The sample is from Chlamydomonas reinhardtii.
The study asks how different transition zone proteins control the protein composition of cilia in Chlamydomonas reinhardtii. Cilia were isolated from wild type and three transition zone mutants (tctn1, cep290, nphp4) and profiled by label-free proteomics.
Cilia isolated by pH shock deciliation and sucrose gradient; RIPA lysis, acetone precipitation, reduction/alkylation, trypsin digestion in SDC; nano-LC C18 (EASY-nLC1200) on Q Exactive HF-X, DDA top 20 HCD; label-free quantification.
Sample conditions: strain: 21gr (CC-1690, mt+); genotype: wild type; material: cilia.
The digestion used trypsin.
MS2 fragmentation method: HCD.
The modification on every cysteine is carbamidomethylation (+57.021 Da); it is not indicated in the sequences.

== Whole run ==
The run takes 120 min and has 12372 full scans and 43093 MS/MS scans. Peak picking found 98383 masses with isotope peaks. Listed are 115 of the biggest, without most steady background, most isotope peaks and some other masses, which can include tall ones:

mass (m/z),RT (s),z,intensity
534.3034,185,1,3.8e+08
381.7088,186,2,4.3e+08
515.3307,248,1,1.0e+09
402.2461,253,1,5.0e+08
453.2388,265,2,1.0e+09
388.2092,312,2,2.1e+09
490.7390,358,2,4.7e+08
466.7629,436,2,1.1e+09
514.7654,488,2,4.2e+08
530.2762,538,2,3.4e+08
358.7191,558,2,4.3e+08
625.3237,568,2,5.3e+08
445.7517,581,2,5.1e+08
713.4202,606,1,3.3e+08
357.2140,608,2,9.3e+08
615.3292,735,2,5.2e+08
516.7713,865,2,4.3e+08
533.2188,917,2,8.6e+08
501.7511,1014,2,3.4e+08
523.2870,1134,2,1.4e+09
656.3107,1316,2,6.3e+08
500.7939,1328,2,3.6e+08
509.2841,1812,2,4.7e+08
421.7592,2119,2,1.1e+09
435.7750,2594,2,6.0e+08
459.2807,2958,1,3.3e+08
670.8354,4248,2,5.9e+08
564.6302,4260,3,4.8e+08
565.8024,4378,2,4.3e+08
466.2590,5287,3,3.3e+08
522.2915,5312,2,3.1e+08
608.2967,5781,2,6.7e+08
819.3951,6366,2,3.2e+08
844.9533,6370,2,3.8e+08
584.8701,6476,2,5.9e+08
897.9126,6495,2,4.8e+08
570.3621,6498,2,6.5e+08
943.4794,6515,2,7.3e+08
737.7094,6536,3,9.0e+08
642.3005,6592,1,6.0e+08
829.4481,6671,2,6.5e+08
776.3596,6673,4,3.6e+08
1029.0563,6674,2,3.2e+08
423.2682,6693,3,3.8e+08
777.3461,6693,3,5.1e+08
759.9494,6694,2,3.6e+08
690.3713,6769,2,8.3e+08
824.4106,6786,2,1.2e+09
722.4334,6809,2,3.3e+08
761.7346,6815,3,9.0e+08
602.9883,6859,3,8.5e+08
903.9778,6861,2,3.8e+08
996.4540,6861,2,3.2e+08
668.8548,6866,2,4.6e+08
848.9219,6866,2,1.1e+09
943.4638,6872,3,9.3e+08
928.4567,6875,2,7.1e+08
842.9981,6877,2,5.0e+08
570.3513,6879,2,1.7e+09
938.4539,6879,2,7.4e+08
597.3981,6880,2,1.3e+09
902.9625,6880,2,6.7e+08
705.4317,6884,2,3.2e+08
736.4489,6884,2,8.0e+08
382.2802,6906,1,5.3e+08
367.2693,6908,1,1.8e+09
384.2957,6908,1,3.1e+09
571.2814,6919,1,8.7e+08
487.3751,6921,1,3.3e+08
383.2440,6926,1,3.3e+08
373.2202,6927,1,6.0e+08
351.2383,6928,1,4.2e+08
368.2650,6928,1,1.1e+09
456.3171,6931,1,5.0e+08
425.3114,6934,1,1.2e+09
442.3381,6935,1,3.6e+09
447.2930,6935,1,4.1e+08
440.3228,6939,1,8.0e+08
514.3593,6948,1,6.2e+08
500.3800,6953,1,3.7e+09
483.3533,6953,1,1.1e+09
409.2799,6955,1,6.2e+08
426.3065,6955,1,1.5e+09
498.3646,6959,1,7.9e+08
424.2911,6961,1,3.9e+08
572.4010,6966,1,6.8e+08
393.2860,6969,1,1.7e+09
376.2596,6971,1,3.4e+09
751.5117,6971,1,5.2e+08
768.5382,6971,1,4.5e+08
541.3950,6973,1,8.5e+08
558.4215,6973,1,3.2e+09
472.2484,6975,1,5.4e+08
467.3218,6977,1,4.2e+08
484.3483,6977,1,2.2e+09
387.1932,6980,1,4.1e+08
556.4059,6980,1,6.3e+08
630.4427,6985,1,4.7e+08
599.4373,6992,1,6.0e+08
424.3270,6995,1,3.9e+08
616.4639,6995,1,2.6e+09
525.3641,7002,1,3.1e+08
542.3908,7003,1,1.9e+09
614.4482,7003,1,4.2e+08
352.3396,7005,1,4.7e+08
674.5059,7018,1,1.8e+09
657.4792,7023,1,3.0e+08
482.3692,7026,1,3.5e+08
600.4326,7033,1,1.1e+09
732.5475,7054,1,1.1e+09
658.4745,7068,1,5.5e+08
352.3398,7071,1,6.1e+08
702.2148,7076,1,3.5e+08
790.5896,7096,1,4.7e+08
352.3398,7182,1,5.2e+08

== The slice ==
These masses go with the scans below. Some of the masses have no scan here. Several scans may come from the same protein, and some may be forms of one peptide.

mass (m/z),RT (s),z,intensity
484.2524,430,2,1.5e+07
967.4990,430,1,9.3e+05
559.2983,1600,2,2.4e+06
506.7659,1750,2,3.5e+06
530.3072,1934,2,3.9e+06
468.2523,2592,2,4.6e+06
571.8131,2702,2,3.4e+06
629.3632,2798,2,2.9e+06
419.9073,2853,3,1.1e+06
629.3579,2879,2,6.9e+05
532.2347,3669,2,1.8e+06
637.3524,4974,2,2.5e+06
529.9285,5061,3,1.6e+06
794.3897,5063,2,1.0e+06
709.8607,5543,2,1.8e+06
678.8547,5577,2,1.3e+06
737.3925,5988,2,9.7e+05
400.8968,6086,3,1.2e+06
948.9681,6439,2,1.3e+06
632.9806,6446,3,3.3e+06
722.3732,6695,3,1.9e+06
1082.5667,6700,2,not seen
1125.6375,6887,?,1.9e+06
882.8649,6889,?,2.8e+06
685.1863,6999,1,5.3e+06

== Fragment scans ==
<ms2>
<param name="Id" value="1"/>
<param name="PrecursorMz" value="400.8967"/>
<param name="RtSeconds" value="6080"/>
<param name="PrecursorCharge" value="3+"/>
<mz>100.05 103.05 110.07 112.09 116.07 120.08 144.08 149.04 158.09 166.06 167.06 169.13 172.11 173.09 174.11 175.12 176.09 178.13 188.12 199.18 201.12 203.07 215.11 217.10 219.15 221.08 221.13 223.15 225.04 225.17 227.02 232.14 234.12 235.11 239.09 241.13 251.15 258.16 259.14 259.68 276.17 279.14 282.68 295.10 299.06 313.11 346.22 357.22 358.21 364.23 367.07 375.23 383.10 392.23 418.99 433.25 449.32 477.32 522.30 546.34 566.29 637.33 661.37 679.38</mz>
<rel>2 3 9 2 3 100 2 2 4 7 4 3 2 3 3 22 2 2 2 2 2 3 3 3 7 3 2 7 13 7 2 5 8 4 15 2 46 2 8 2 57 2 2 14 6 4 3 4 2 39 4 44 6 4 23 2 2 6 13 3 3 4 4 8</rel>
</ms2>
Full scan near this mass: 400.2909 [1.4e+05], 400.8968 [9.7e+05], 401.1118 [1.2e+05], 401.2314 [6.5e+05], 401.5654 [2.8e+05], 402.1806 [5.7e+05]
Best match: LHLLSDFVTR [near certain]
Protein: AAA+ ATPase domain-containing protein (CHLRE_14g627576v5, A0A2K3CYE9)
Labelled peaks:
110.07,imm H
112.09,imm R-NH3
120.08,imm F
158.09,y1-NH3
175.12,y1
188.12,y3^2
201.12,internal LS
203.07,internal SD
223.15,a2
251.15,b2
258.16,y2-H2O
259.14,y2-NH3
276.17,y2
282.68,b5^2
346.22,b3-H2O
357.22,y3-H2O
358.21,y3-NH3
364.23,b3
375.23,y3
449.32,a4
477.32,b4
522.30,y4
546.34,b5-H2O
637.33,y5
661.37,b6-H2O
679.38,b6

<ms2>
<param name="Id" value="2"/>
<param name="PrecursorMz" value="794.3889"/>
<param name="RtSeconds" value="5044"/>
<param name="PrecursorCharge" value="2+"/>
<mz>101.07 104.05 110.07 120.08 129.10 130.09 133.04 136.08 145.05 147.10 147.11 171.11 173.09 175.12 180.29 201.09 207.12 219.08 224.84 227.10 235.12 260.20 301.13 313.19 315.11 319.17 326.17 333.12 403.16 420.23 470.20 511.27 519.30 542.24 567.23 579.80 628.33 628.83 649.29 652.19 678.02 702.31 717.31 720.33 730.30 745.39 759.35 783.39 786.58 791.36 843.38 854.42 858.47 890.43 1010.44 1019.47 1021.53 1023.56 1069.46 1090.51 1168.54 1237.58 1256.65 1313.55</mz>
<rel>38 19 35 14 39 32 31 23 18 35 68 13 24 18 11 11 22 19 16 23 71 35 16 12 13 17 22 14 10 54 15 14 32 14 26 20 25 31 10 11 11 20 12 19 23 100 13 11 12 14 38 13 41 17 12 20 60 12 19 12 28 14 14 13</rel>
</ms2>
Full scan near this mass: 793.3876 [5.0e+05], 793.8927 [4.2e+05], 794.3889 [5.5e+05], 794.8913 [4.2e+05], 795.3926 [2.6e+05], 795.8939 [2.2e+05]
Best match: MSNPHYLPEVCIK [near certain]
Protein: AAA+ ATPase domain-containing protein (CHLRE_14g627576v5, A0A2K3CYE9)
Labelled peaks:
104.05,imm M
110.07,imm H
129.10,y1-H2O
130.09,y1-NH3
133.04,imm C(cam)
136.08,imm Y
147.11,y1
207.12,internal PH-CO
219.08,b2
227.10,internal PE
235.12,internal PH
260.20,y2
301.13,internal HY
315.11,b3-H2O
326.17,internal PEV
333.12,b3
420.23,y3
511.27,y8^2
519.30,y4
567.23,b5
579.80,y9^2
628.33,y10^2
628.83,y10^2+i
702.31,a6
730.30,b6
745.39,y6
843.38,b7
858.47,y7
1021.53,y8
1069.46,b9
1168.54,b10

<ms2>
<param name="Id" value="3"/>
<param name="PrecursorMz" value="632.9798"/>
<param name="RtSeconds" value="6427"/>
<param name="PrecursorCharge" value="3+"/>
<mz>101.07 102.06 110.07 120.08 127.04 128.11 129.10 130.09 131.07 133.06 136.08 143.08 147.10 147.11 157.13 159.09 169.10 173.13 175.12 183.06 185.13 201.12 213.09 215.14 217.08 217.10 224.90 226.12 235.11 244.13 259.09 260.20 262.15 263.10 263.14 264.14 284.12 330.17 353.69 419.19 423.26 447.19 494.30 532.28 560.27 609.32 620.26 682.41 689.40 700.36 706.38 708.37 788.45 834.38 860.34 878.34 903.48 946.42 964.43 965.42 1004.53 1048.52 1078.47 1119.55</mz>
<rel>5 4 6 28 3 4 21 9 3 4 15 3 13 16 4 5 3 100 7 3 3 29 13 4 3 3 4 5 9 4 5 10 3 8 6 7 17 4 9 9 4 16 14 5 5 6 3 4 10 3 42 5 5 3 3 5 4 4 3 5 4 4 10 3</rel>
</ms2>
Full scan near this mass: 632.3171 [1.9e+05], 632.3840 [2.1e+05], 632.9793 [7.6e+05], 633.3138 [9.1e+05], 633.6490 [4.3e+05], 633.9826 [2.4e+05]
Best match: SLEEFDKDNIPDAYIK [near certain]
Protein: AAA+ ATPase domain-containing protein (CHLRE_14g627576v5, A0A2K3CYE9)
Labelled peaks:
102.06,imm E
120.08,imm F
129.10,y1-H2O
130.09,y1-NH3
136.08,imm Y
147.11,y1
173.13,a2
201.12,b2
213.09,internal PD
235.11,internal AY
244.13,internal DK
259.09,internal EE
260.20,y2
263.10,internal FD
284.12,internal PDA
330.17,b3
353.69,y6^2
423.26,y3
447.19,internal PDAY
494.30,y4
560.27,internal PDAYI
609.32,y5
706.38,y6
946.42,b8-H2O
964.43,b8
1078.47,b9

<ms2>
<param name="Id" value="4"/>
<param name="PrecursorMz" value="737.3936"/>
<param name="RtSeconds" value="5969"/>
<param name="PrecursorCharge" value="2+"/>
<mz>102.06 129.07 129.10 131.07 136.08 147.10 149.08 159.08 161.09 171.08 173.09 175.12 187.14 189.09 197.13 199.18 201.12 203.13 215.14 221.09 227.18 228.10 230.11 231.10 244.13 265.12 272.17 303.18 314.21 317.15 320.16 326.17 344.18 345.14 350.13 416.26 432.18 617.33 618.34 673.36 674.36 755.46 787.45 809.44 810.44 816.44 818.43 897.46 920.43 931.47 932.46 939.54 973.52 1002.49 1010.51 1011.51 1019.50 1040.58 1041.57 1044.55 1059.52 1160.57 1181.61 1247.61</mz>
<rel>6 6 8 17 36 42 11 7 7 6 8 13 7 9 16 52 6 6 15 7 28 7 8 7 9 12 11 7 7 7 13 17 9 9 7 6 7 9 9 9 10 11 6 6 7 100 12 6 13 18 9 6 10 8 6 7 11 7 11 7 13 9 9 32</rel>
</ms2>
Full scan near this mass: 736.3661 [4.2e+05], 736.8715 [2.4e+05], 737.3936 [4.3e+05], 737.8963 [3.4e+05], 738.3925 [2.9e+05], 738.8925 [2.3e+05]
Best match: ILSTGADPTAMLQR [near certain]
Protein: AAA+ ATPase domain-containing protein (CHLRE_14g627576v5, A0A2K3CYE9)
Labelled peaks:
175.12,y1
199.18,a2
227.18,b2
230.11,internal TGA
303.18,y2
314.21,b3
317.15,internal STGA
345.14,internal TGAD
416.26,y3
618.34,y5
816.44,y7
931.47,y8
1002.49,y9
1059.52,y10
1160.57,y11
1247.61,y12

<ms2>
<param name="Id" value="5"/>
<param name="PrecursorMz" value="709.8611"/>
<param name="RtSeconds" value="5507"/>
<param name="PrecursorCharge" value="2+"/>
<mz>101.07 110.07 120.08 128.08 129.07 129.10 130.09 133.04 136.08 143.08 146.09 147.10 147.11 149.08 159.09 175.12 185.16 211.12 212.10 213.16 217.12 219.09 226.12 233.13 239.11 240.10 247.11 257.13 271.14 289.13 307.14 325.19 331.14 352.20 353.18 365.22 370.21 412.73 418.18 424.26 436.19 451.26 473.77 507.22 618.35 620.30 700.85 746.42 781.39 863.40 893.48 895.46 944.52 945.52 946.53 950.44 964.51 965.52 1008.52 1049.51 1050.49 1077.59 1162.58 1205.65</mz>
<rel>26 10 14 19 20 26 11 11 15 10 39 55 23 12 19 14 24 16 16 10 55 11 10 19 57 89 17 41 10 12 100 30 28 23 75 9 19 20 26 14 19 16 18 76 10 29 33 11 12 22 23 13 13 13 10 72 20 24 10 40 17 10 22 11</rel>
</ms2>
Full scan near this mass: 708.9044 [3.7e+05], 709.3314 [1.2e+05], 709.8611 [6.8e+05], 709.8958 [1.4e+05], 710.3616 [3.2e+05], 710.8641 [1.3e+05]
Best match: QQLVSGWIAECK [near certain]
Protein: AAA+ ATPase domain-containing protein (CHLRE_14g627576v5, A0A2K3CYE9)
Labelled peaks:
101.07,a1
129.10,y1-H2O
130.09,y1-NH3
133.04,imm C(cam)
147.11,y1
159.09,imm W
185.16,internal LV-CO
213.16,internal LV
239.11,b2-H2O
240.10,b2-NH3
257.13,b2
289.13,y2-H2O
307.14,y2
331.14,internal SGW
352.20,b3-H2O
353.18,b3-NH3
370.21,b3
418.18,y3-H2O
436.19,y3
451.26,b4-H2O
507.22,y4
620.30,y5
700.85,parent-H2O^2
781.39,b7-H2O
863.40,y7
895.46,b8-NH3
950.44,y8
965.52,b9-H2O
1049.51,y9
1162.58,y10

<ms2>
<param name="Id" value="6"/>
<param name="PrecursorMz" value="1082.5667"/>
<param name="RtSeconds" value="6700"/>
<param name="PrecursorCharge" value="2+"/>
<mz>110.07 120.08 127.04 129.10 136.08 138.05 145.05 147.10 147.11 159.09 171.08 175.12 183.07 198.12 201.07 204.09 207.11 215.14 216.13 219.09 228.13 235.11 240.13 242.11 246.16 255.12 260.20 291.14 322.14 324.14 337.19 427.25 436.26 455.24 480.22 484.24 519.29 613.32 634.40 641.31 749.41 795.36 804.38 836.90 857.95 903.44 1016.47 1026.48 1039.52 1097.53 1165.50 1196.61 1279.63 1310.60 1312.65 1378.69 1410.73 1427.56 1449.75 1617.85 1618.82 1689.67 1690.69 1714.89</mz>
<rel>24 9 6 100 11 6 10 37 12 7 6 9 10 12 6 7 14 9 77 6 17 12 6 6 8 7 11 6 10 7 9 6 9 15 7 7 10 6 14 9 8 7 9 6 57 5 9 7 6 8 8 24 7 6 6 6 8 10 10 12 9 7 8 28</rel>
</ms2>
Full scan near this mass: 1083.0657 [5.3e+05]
Best match: SFSKPPAAVQTTMEAVCVLK [near certain]
Protein: AAA+ ATPase domain-containing protein (CHLRE_14g627576v5, A0A2K3CYE9)
Labelled peaks:
120.08,imm F
129.10,y1-H2O
147.11,y1
207.11,a2
235.11,b2
240.13,internal PAA
260.20,y2
322.14,b3
337.19,internal PPAA
436.26,internal PPAAV
519.29,y4
857.95,y16^2
903.44,b17^2
1279.63,y11
1378.69,y12
1449.75,y13
1617.85,y15
1714.89,y16

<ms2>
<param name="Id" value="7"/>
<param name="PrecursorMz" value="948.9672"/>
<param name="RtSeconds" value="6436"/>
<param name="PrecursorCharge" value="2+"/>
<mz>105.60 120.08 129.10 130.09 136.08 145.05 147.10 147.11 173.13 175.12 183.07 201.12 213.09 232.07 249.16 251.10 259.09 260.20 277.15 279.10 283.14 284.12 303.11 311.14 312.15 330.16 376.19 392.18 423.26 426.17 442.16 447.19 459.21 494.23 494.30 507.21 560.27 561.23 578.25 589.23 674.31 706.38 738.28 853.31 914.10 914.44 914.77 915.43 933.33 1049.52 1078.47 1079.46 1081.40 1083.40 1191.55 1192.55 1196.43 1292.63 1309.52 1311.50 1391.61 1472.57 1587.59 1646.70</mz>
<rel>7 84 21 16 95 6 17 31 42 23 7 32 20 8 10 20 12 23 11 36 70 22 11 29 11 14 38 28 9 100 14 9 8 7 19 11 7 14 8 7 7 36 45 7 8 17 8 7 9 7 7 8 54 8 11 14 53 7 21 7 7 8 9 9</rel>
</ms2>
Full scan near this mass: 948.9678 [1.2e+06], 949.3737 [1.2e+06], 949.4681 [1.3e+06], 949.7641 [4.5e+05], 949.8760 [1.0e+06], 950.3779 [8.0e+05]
Same neutral mass as scan 3, in a different charge state and at about the same time. Shared peaks include that scan's b2, b3, b9, y1, y2, y3, y4 and y6.
Best match: SLEEFDKDNIPDAYIK [near certain]
Protein: AAA+ ATPase domain-containing protein (CHLRE_14g627576v5, A0A2K3CYE9)
Labelled peaks:
120.08,imm F
129.10,y1-H2O
130.09,y1-NH3
136.08,imm Y
147.11,y1
173.13,a2
201.12,b2
260.20,y2
284.12,internal PDA
312.15,b3-H2O
330.16,b3
423.26,y3
447.19,internal PDAY
459.21,b4
494.30,y4
560.27,internal PDAYI
706.38,y6
1078.47,b9
1191.55,b10
1192.55,b10+i
Apparently also in the isolation window: FYDYLDMPDCSDSNR [z=2] - y1 175.12, b2 311.14, y3 376.19, b3 426.17, y5 578.25, b4 589.23, y6 738.28, y7 853.31, y9 1081.40, y10 1196.43, y11 1309.52

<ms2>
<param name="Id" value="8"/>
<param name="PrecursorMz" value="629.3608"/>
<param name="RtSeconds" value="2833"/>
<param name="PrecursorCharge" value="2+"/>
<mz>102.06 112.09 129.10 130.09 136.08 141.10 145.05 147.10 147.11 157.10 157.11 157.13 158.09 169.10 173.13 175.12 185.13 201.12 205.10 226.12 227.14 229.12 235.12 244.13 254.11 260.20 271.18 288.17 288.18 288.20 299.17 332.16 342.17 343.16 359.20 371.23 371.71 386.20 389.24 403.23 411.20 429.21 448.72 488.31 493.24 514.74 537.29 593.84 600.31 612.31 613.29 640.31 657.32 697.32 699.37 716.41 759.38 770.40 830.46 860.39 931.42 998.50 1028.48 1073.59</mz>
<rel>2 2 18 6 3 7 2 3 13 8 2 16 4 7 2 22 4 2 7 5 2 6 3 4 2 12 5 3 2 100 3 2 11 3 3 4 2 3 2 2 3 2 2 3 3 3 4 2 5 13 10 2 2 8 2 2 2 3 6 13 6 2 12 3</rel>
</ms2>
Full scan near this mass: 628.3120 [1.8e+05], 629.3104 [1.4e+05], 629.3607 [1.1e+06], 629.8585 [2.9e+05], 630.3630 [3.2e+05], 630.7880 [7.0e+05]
Best match: ALDKNDIVEIK [very likely]
Protein: AAA+ ATPase domain-containing protein (CHLRE_14g627576v5, A0A2K3CYE9)
Labelled peaks:
102.06,imm E
129.10,y1-H2O
130.09,y1-NH3
147.11,y1
157.13,a2
185.13,b2
260.20,y2
343.16,internal NDI
371.23,y3-H2O
389.24,y3
488.31,y4
537.29,y9^2
593.84,y10^2
657.32,b6
716.41,y6
770.40,b7
830.46,y7
1073.59,y9

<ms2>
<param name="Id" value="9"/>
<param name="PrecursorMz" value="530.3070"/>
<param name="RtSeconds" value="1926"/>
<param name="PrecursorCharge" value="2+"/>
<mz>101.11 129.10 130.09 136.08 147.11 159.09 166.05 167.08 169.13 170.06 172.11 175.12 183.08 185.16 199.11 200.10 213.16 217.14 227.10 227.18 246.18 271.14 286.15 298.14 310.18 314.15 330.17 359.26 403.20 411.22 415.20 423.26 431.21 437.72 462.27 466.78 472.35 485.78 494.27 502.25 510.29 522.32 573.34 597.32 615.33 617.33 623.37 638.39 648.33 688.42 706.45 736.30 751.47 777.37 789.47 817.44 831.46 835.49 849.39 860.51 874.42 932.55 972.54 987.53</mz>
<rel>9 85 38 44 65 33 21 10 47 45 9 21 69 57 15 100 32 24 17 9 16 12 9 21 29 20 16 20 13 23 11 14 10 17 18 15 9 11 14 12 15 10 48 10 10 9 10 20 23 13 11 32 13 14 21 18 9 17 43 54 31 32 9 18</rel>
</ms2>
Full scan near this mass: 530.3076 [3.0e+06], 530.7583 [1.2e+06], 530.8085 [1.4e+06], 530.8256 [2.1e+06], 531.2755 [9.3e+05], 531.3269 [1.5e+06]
Best match: AQATSELLVK [near certain]
Protein: AAA+ ATPase domain-containing protein (CHLRE_14g627576v5, A0A2K3CYE9)
Labelled peaks:
101.11,imm K
129.10,y1-H2O
130.09,y1-NH3
147.11,y1
172.11,a2
183.08,b2-NH3
200.10,b2
246.18,y2
271.14,b3
330.17,internal SEL
359.26,y3
431.21,internal TSEL
472.35,y4
485.78,y9-H2O^2
688.42,y6
789.47,y7
860.51,y8
Apparently also in the isolation window: KPEALVLYK [z=2] - y2 310.18, y3 423.26, b6 638.39, y6 706.45, b7 751.47, y7 835.49, y8 932.55

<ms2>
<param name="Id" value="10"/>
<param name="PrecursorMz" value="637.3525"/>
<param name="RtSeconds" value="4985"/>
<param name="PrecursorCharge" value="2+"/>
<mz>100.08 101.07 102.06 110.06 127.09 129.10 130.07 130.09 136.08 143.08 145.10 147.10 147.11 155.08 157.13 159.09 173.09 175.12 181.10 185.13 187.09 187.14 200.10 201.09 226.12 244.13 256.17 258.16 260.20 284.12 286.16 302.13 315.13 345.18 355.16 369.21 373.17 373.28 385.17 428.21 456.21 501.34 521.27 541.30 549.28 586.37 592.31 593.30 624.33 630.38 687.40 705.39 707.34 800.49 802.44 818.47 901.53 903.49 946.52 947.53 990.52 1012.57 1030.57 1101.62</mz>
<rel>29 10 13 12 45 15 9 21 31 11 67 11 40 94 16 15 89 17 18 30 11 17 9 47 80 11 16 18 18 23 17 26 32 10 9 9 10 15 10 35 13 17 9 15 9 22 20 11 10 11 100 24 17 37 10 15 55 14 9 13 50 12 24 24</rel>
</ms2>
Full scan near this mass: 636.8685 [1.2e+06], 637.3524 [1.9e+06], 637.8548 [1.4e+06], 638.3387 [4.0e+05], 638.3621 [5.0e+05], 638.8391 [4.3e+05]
Best match: ATAETIGEQLIK [near certain]
Protein: AAA+ ATPase domain-containing protein (CHLRE_14g627576v5, A0A2K3CYE9)
Labelled peaks:
101.07,imm Q
102.06,imm E
129.10,y1-H2O
130.09,y1-NH3
145.10,a2
147.11,y1
155.08,b2-H2O
173.09,b2
201.09,internal AE
226.12,b3-H2O
244.13,b3
260.20,y2
284.12,internal TAE-H2O
302.13,internal TAE
315.13,internal GEQ
345.18,a4
355.16,b4-H2O
373.17,b4
373.28,y3
428.21,internal IGEQ
456.21,b5-H2O
501.34,y4
630.38,y5
687.40,y6
800.49,y7
901.53,y8
1012.57,y9-H2O
1030.57,y9
1101.62,y10
Apparently also in the isolation window: VWSTTDGALLGR [z=2] - y1 175.12, b2 286.16, y6 586.37, y8 802.44, y9 903.49, y10 990.52

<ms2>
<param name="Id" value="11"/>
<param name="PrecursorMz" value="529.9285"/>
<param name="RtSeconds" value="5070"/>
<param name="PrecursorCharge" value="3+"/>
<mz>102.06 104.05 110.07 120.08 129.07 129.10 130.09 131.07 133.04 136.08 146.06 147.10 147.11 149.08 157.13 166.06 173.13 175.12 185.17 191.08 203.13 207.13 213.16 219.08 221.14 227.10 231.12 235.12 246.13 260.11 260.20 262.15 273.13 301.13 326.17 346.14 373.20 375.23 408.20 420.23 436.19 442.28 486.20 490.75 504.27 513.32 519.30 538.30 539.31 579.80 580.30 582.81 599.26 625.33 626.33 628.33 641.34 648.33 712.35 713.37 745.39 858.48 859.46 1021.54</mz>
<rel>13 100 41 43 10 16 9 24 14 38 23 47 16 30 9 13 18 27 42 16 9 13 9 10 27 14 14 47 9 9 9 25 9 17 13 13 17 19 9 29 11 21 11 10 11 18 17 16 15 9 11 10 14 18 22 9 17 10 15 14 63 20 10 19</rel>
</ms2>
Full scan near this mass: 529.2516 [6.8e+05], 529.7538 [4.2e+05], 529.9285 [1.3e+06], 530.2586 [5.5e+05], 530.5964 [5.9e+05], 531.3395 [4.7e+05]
Same neutral mass as scan 2, in a different charge state and at about the same time. Recurring here: scan 2's y2, y3, y4, y6, y7, y8, y9^2 and y10^2.
Best match: MSNPHYLPEVCIK [near certain]
Protein: AAA+ ATPase domain-containing protein (CHLRE_14g627576v5, A0A2K3CYE9)
Labelled peaks:
102.06,imm E
104.05,imm M
110.07,imm H
129.10,y1-H2O
130.09,y1-NH3
133.04,imm C(cam)
136.08,imm Y
147.11,y1
191.08,a2
219.08,b2
260.20,y2
326.17,internal PEV
373.20,y6^2
420.23,y3
436.19,internal SNPH
486.20,internal PEVC
519.30,y4
579.80,y9^2
580.30,y9^2+i
628.33,y10^2
648.33,y5
745.39,y6
858.48,y7
1021.54,y8

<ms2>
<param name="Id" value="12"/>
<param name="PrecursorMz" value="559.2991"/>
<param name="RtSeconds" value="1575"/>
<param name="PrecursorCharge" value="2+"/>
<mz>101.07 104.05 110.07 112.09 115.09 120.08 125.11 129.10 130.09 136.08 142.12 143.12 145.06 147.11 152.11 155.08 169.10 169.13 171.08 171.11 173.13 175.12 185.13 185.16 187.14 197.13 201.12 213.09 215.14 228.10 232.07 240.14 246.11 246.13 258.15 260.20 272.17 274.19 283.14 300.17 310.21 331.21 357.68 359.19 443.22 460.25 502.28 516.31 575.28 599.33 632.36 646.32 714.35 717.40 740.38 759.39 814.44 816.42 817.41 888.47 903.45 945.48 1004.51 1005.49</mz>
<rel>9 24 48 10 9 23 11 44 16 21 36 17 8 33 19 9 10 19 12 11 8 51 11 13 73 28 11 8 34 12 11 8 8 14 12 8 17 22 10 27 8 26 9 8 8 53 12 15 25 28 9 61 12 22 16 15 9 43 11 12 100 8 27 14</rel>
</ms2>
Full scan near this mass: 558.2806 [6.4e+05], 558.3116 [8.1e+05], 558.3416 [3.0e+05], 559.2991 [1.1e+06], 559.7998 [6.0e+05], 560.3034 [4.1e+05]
Best match: LTSGLADEGVR [near certain]
Protein: AAA+ ATPase domain-containing protein (CHLRE_14g627576v5, A0A2K3CYE9)
Labelled peaks:
112.09,imm R-NH3
143.12,internal GL-CO
145.06,internal SG
171.11,internal GL
175.12,y1
185.13,internal LA
187.14,a2
197.13,b2-H2O
215.14,b2
228.10,internal TSG-H2O
240.14,internal SGL-H2O
246.11,internal TSG
258.15,internal SGL
274.19,y2
331.21,y3
359.19,b4
443.22,y4-NH3
460.25,y4
575.28,y5
646.32,y6
759.39,y7
816.42,y8
903.45,y9
1004.51,y10

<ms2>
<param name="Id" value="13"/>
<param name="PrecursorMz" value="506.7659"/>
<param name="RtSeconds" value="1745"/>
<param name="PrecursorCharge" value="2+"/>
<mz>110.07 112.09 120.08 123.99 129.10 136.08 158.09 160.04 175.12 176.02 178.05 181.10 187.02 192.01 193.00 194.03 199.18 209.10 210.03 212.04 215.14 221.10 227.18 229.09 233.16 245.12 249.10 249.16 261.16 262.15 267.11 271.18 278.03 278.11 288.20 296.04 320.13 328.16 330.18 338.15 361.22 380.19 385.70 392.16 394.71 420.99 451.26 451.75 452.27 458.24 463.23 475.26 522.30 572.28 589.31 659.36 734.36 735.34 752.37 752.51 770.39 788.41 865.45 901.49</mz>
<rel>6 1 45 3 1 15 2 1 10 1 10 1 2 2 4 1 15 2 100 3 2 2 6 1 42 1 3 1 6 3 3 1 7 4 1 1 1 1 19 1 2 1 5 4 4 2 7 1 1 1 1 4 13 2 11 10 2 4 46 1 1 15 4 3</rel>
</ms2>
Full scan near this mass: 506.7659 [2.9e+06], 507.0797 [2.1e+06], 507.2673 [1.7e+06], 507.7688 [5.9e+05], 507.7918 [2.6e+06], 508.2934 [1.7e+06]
Best match: FIYNNVSR [near certain]
Protein: AAA+ ATPase domain-containing protein (CHLRE_14g627576v5, A0A2K3CYE9)
Labelled peaks:
112.09,imm R-NH3
120.08,imm F
136.08,imm Y
158.09,y1-NH3
175.12,y1
229.09,internal NN
233.16,a2
245.12,y2-NH3
261.16,b2
262.15,y2
278.11,internal YN
328.16,internal NNV
361.22,y3
392.16,internal YNN
458.24,y4-NH3
475.26,y4
572.28,y5-NH3
589.31,y5
735.34,y6-NH3
752.37,y6
865.45,y7

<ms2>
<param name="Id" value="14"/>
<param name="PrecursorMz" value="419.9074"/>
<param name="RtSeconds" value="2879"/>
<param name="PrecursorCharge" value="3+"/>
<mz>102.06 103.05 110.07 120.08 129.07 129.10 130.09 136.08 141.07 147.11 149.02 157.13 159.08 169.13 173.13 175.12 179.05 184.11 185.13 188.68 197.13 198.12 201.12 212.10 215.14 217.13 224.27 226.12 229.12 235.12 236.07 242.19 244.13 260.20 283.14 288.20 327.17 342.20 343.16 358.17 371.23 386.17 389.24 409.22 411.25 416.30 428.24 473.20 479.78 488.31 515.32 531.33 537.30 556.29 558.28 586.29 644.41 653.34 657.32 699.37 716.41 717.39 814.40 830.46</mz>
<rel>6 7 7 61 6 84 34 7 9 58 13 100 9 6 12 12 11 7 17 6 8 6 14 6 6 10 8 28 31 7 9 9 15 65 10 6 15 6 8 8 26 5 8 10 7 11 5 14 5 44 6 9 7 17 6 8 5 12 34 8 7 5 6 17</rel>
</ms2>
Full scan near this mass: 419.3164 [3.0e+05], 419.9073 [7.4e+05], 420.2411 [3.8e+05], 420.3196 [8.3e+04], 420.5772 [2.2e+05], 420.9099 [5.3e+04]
Same neutral mass as scan 8, at another charge. The peaks in common include that scan's b2, b6, y1, y2, y3, y4, y7 and y9^2.
Best match: ALDKNDIVEIK [near certain]
Protein: AAA+ ATPase domain-containing protein (CHLRE_14g627576v5, A0A2K3CYE9)
Labelled peaks:
102.06,imm E
129.10,y1-H2O
130.09,y1-NH3
147.11,y1
157.13,a2
185.13,b2
201.12,internal LD-CO
229.12,internal LD
242.19,y2-H2O
244.13,internal DK
260.20,y2
342.20,internal IVE
343.16,internal NDI
358.17,internal DKN
371.23,y3-H2O
389.24,y3
473.20,internal DKND
479.78,y8^2
488.31,y4
537.30,y9^2
657.32,b6
830.46,y7

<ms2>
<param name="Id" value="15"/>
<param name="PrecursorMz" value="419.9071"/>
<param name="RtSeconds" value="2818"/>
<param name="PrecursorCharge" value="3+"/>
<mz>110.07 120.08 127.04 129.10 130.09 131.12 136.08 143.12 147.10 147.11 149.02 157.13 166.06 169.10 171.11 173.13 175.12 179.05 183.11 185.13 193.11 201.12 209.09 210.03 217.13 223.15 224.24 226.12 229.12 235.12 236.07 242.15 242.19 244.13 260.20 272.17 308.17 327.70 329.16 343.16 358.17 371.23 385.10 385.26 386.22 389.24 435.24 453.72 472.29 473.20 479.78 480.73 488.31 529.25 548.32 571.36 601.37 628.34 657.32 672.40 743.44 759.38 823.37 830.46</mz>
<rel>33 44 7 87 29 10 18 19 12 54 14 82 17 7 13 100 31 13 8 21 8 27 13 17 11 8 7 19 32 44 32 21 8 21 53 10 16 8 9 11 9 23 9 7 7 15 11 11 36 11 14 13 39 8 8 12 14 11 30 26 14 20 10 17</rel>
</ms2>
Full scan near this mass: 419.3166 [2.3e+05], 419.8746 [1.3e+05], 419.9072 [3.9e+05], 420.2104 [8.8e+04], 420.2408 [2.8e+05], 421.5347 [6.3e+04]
Same precursor as scan 14. The peaks in common include that scan's b2, b6, y1, y2, y3, y4, y7 and y8^2.
Best match: ALDKNDIVEIK [near certain]
Protein: AAA+ ATPase domain-containing protein (CHLRE_14g627576v5, A0A2K3CYE9)
Labelled peaks:
129.10,y1-H2O
130.09,y1-NH3
147.11,y1
157.13,a2
185.13,b2
242.19,y2-H2O
260.20,y2
329.16,b6^2
343.16,internal NDI
358.17,internal DKN
371.23,y3-H2O
389.24,y3
435.24,b8^2
473.20,internal DKND
479.78,y8^2
488.31,y4
657.32,b6
830.46,y7

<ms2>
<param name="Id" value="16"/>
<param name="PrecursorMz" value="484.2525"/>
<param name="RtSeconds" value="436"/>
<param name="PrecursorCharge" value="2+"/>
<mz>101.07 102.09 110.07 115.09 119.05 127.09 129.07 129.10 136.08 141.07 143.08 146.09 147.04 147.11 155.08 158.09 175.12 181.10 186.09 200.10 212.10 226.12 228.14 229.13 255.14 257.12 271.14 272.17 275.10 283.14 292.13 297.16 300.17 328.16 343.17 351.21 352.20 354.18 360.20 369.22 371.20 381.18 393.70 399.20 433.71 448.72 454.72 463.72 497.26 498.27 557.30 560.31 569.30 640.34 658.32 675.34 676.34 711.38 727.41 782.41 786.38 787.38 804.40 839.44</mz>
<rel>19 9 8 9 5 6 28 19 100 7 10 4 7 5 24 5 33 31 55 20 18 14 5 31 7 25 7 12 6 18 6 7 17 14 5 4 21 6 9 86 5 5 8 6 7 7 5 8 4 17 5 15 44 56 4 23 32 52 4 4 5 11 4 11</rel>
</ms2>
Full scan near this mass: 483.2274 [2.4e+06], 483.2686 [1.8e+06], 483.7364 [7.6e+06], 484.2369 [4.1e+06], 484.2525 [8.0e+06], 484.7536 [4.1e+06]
Best match: GAGAAAAEPPR [near certain]
Protein: AAA+ ATPase domain-containing protein (CHLRE_14g627576v5, A0A2K3CYE9)
Labelled peaks:
101.07,a2
115.09,internal AA-CO
129.07,b2
143.08,internal AA
158.09,a3
175.12,y1
186.09,b3
200.10,internal AGA
229.13,a4
255.14,y2-NH3
257.12,b4
271.14,internal AGAA
272.17,y2
300.17,a5
328.16,b5
351.21,y3-H2O
352.20,y3-NH3
369.22,y3
381.18,b6-H2O
399.20,b6
498.27,y4
569.30,y5
640.34,y6
711.38,y7
782.41,y8
839.44,y9

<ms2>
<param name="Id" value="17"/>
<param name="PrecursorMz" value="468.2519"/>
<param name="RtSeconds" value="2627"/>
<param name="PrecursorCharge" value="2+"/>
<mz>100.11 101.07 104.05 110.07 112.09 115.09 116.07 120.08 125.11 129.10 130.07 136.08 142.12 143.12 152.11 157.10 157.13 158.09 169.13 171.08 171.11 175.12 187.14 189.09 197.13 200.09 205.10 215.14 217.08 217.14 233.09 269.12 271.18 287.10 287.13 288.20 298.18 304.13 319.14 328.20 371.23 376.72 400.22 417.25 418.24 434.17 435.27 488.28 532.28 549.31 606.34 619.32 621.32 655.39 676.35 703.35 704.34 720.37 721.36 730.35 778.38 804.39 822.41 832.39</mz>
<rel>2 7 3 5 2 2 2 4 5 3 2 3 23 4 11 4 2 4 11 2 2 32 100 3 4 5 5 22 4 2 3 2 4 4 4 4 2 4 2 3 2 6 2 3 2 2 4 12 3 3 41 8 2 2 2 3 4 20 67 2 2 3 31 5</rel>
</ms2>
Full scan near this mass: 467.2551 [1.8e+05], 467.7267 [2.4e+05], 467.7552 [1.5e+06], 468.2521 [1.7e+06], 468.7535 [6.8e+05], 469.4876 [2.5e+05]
Best match: LTDGNFLR [near certain]
Protein: AAA+ ATPase domain-containing protein (CHLRE_14g627576v5, A0A2K3CYE9)
Labelled peaks:
112.09,imm R-NH3
120.08,imm F
158.09,y1-NH3
175.12,y1
187.14,a2
189.09,internal TD-CO
197.13,b2-H2O
215.14,b2
217.08,internal TD
271.18,y2-NH3
287.10,internal DGN
288.20,y2
319.14,internal GNF
418.24,y3-NH3
434.17,internal DGNF
435.27,y3
549.31,y4
606.34,y5
703.35,y6-H2O
704.34,y6-NH3
721.36,y6
822.41,y7

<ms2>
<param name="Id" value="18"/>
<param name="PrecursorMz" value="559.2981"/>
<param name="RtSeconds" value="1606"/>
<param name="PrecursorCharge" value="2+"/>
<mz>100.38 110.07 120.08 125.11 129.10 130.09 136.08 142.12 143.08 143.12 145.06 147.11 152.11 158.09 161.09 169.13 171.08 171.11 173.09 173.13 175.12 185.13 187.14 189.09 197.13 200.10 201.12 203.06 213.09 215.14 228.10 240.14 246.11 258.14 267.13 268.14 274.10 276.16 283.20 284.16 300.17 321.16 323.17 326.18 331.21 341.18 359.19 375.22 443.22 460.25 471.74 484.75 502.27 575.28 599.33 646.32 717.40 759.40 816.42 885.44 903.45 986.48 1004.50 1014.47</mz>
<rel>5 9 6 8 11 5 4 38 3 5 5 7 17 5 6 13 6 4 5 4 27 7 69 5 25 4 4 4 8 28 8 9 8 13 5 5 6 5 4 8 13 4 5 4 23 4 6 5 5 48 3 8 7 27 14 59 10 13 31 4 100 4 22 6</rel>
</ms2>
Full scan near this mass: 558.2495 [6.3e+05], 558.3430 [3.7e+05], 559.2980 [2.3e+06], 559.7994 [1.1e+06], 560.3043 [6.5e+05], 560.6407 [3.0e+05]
The same precursor as scan 12. Shared peaks include that scan's y3, y4, y5, y6, y7, y8, y9 and y10.
Best match: LTSGLADEGVR [near certain]
Protein: AAA+ ATPase domain-containing protein (CHLRE_14g627576v5, A0A2K3CYE9)
Labelled peaks:
143.12,internal GL-CO
145.06,internal SG
158.09,y1-NH3
161.09,internal TS-CO
171.08,internal TS-H2O
171.11,internal GL
175.12,y1
185.13,internal LA
187.14,a2
189.09,internal TS
197.13,b2-H2O
215.14,b2
228.10,internal TSG-H2O
240.14,internal SGL-H2O
246.11,internal TSG
258.14,internal SGL
284.16,b3-H2O
331.21,y3
341.18,b4-H2O
359.19,b4
443.22,y4-NH3
460.25,y4
575.28,y5
646.32,y6
759.40,y7
816.42,y8
885.44,y9-H2O
903.45,y9
986.48,y10-H2O
1004.50,y10

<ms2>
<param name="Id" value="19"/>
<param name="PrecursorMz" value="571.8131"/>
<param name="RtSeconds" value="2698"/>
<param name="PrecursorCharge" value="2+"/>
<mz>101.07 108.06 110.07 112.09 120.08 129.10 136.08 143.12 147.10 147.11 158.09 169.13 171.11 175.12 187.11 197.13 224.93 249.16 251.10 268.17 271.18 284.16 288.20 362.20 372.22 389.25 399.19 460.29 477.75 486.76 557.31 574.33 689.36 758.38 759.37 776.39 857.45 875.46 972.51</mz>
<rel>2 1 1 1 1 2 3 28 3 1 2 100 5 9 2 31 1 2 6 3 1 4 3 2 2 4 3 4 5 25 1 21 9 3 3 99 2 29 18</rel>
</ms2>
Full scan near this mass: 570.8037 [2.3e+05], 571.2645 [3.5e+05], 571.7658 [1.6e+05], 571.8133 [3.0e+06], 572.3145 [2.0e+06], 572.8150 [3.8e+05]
Best match: GIPVSDNATLR [near certain]
Protein: AAA+ ATPase domain-containing protein (CHLRE_14g627576v5, A0A2K3CYE9)
Labelled peaks:
112.09,imm R-NH3
143.12,a2
158.09,y1-NH3
169.13,internal PV-CO
171.11,b2
175.12,y1
187.11,internal VS
197.13,internal PV
268.17,b3
271.18,y2-NH3
284.16,internal PVS
288.20,y2
372.22,y3-NH3
389.25,y3
399.19,internal PVSD
460.29,y4
477.75,y9-H2O^2
486.76,y9^2
574.33,y5
689.36,y6
758.38,y7-H2O
776.39,y7
857.45,y8-H2O
875.46,y8
972.51,y9

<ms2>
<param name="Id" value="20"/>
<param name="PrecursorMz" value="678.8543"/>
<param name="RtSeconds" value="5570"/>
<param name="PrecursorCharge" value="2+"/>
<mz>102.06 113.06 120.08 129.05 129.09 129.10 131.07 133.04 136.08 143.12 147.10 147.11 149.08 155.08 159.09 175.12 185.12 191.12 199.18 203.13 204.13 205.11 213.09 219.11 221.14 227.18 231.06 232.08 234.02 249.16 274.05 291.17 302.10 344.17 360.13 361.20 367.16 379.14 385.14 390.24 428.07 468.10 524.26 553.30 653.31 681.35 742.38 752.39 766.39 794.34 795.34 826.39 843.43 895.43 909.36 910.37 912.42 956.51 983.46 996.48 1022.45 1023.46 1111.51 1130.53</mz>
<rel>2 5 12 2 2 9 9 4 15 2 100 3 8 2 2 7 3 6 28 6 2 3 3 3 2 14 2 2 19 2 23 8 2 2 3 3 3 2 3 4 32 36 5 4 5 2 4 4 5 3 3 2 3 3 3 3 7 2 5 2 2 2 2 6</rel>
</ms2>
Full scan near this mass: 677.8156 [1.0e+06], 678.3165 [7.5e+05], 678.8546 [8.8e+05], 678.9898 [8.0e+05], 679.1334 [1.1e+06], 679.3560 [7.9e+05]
Best match: LIFACAQYVSGK [near certain]
Protein: AAA+ ATPase domain-containing protein (CHLRE_14g627576v5, A0A2K3CYE9)
Labelled peaks:
120.08,imm F
129.10,y1-H2O
133.04,imm C(cam)
136.08,imm Y
147.11,y1
199.18,a2
204.13,y2
227.18,b2
291.17,y3
360.13,internal CAQ
379.14,internal FAC
390.24,y4
553.30,y5
681.35,y6
752.39,y7
912.42,y8
983.46,y9
1130.53,y10

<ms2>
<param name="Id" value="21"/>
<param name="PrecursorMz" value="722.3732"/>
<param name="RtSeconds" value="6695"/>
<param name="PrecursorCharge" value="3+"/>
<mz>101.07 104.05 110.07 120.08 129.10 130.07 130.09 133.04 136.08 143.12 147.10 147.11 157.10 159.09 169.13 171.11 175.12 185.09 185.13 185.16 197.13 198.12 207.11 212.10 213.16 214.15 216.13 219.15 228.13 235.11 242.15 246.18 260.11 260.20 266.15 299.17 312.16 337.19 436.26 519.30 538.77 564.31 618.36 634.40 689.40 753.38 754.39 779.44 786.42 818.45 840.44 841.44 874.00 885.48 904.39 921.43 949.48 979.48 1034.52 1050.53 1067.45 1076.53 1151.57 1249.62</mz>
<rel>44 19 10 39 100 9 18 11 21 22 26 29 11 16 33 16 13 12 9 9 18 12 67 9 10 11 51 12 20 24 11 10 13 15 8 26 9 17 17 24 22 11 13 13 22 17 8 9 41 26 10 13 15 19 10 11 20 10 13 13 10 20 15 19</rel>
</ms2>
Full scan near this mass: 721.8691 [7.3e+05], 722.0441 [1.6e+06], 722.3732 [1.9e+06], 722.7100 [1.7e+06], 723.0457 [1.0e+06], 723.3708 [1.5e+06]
Relative to scan 6, this peptide measures about 0.98 Da heavier. Recurring here: scan 6's b2, y1, y2 and y4.
Best match: SFSKPPAAVQ[Deamidated]TTMEAVCVLK [likely] or SFSKPPAAVQTTMEAVCVLK with an M+1 precursor [long shot]
A deamidated peptide is hard to tell from a heavier isotope of the unmodified one.
Protein: AAA+ ATPase domain-containing protein (CHLRE_14g627576v5, A0A2K3CYE9)
Labelled peaks under the best match:
104.05,imm M
120.08,imm F
129.10,y1-H2O
130.09,y1-NH3
133.04,imm C(cam)
147.11,y1
207.11,a2
235.11,b2
242.15,internal AAV
260.20,y2
266.15,internal PPA
337.19,internal PPAA
436.26,internal PPAAV
519.30,y4
618.36,y5
689.40,y6
786.42,b8
818.45,y7
885.48,b9
949.48,y8
1050.53,y9
1151.57,y10

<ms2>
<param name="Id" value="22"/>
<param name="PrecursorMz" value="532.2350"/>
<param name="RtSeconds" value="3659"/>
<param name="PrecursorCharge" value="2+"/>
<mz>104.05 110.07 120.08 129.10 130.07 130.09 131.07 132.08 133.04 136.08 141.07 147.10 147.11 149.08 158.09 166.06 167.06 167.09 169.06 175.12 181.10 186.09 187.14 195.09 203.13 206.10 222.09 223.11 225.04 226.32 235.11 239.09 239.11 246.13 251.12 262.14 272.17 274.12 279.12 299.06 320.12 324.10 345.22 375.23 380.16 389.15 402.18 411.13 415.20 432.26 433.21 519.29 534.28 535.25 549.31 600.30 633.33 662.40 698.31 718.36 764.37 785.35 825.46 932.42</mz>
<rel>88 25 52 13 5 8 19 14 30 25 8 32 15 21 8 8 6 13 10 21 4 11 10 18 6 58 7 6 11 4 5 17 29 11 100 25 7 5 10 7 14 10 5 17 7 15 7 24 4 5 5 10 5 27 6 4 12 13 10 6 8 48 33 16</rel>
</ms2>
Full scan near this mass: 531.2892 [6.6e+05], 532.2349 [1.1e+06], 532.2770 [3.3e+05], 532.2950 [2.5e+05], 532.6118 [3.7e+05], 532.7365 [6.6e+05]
Best match: MFSYCIDK [near certain]
Protein: AAA+ ATPase domain-containing protein (CHLRE_14g627576v5, A0A2K3CYE9)
Labelled peaks:
104.05,imm M
120.08,imm F
129.10,y1-H2O
130.09,y1-NH3
133.04,imm C(cam)
136.08,imm Y
147.11,y1
235.11,internal FS
246.13,internal CI-CO
251.12,a2
262.14,y2
274.12,internal CI
279.12,b2
324.10,internal YC
375.23,y3
389.15,internal CID
411.13,internal SYC
535.25,y4
698.31,y5
785.35,y6
932.42,y7

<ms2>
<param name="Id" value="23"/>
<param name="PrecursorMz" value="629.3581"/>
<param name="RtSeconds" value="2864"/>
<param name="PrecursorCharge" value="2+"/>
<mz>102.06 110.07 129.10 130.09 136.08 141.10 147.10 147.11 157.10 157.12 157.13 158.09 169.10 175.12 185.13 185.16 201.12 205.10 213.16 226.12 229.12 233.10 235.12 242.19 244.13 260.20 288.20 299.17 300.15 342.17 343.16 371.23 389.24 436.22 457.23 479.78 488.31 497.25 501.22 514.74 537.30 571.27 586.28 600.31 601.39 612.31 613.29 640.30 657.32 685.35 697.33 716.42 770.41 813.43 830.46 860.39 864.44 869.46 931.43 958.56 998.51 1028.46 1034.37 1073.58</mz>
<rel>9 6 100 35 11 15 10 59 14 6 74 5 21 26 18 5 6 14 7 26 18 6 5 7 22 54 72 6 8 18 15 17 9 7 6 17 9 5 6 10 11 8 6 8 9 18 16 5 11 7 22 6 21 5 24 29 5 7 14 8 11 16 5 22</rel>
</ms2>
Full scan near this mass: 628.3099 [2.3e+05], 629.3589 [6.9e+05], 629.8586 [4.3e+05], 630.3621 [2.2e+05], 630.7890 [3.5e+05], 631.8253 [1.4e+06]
The same neutral mass as scan 14, in a different charge state and at about the same time. The peaks in common include that scan's b6, y1, y2, y3, y4, y7, y8^2 and y9^2.
Best match: ALDKNDIVEIK [near certain]
Protein: AAA+ ATPase domain-containing protein (CHLRE_14g627576v5, A0A2K3CYE9)
Labelled peaks:
102.06,imm E
129.10,y1-H2O
130.09,y1-NH3
147.11,y1
157.13,a2
185.13,b2
185.16,internal IV-CO
201.12,internal LD-CO
213.16,internal IV
229.12,internal LD
242.19,y2-H2O
244.13,internal DK
260.20,y2
300.15,b3
343.16,internal NDI
371.23,y3-H2O
389.24,y3
479.78,y8^2
488.31,y4
537.30,y9^2
601.39,y5
657.32,b6
716.42,y6
770.41,b7
813.43,y7-NH3
830.46,y7
958.56,y8
998.51,b9
1073.58,y9

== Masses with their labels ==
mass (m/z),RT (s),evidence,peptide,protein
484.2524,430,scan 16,GAGAAAAEPPR,AAA+ ATPase domain-containing protein (A0A2K3CYE9)
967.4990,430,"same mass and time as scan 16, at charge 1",GAGAAAAEPPR,AAA+ ATPase domain-containing protein (A0A2K3CYE9)
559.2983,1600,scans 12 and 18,LTSGLADEGVR,AAA+ ATPase domain-containing protein (A0A2K3CYE9)
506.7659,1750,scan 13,FIYNNVSR,AAA+ ATPase domain-containing protein (A0A2K3CYE9)
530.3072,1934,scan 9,AQATSELLVK,AAA+ ATPase domain-containing protein (A0A2K3CYE9)
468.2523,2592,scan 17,LTDGNFLR,AAA+ ATPase domain-containing protein (A0A2K3CYE9)
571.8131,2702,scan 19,GIPVSDNATLR,AAA+ ATPase domain-containing protein (A0A2K3CYE9)
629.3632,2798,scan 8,ALDKNDIVEIK,AAA+ ATPase domain-containing protein (A0A2K3CYE9)
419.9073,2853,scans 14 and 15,ALDKNDIVEIK,AAA+ ATPase domain-containing protein (A0A2K3CYE9)
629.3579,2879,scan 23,ALDKNDIVEIK,AAA+ ATPase domain-containing protein (A0A2K3CYE9)
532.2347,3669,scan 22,MFSYCIDK,AAA+ ATPase domain-containing protein (A0A2K3CYE9)
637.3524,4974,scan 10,ATAETIGEQLIK,AAA+ ATPase domain-containing protein (A0A2K3CYE9)
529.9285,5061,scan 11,MSNPHYLPEVCIK,AAA+ ATPase domain-containing protein (A0A2K3CYE9)
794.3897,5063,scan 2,MSNPHYLPEVCIK,AAA+ ATPase domain-containing protein (A0A2K3CYE9)
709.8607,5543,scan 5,QQLVSGWIAECK,AAA+ ATPase domain-containing protein (A0A2K3CYE9)
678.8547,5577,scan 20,LIFACAQYVSGK,AAA+ ATPase domain-containing protein (A0A2K3CYE9)
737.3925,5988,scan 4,ILSTGADPTAMLQR,AAA+ ATPase domain-containing protein (A0A2K3CYE9)
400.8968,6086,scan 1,LHLLSDFVTR,AAA+ ATPase domain-containing protein (A0A2K3CYE9)
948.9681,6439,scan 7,SLEEFDKDNIPDAYIK,AAA+ ATPase domain-containing protein (A0A2K3CYE9)
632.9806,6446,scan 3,SLEEFDKDNIPDAYIK,AAA+ ATPase domain-containing protein (A0A2K3CYE9)
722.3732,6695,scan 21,SFSKPPAAVQ[Deamidated]TTMEAVCVLK (uncertain),AAA+ ATPase domain-containing protein (A0A2K3CYE9)
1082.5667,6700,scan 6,SFSKPPAAVQTTMEAVCVLK,AAA+ ATPase domain-containing protein (A0A2K3CYE9)
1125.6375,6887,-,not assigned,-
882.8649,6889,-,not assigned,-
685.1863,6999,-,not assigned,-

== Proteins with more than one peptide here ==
- Scans 1, 2, 3, 4, 5, 6, 7, 8, 9, 10, 11, 12, 13, 14, 15, 16, 17, 18, 19, 20, 21, 22 and 23: 16 peptides of AAA+ ATPase domain-containing protein (CHLRE_14g627576v5, A0A2K3CYE9). These scans cover residues 2774-2783, 2839-2869, 2890-2905, 3017-3027, 3030-3041, 3065-3076, 3079-3089, 3153-3160, 3223-3235, 3375-3382, 3393-3410, 3449-3459, 3542-3553 and 3582-3595 of its 4191 residues.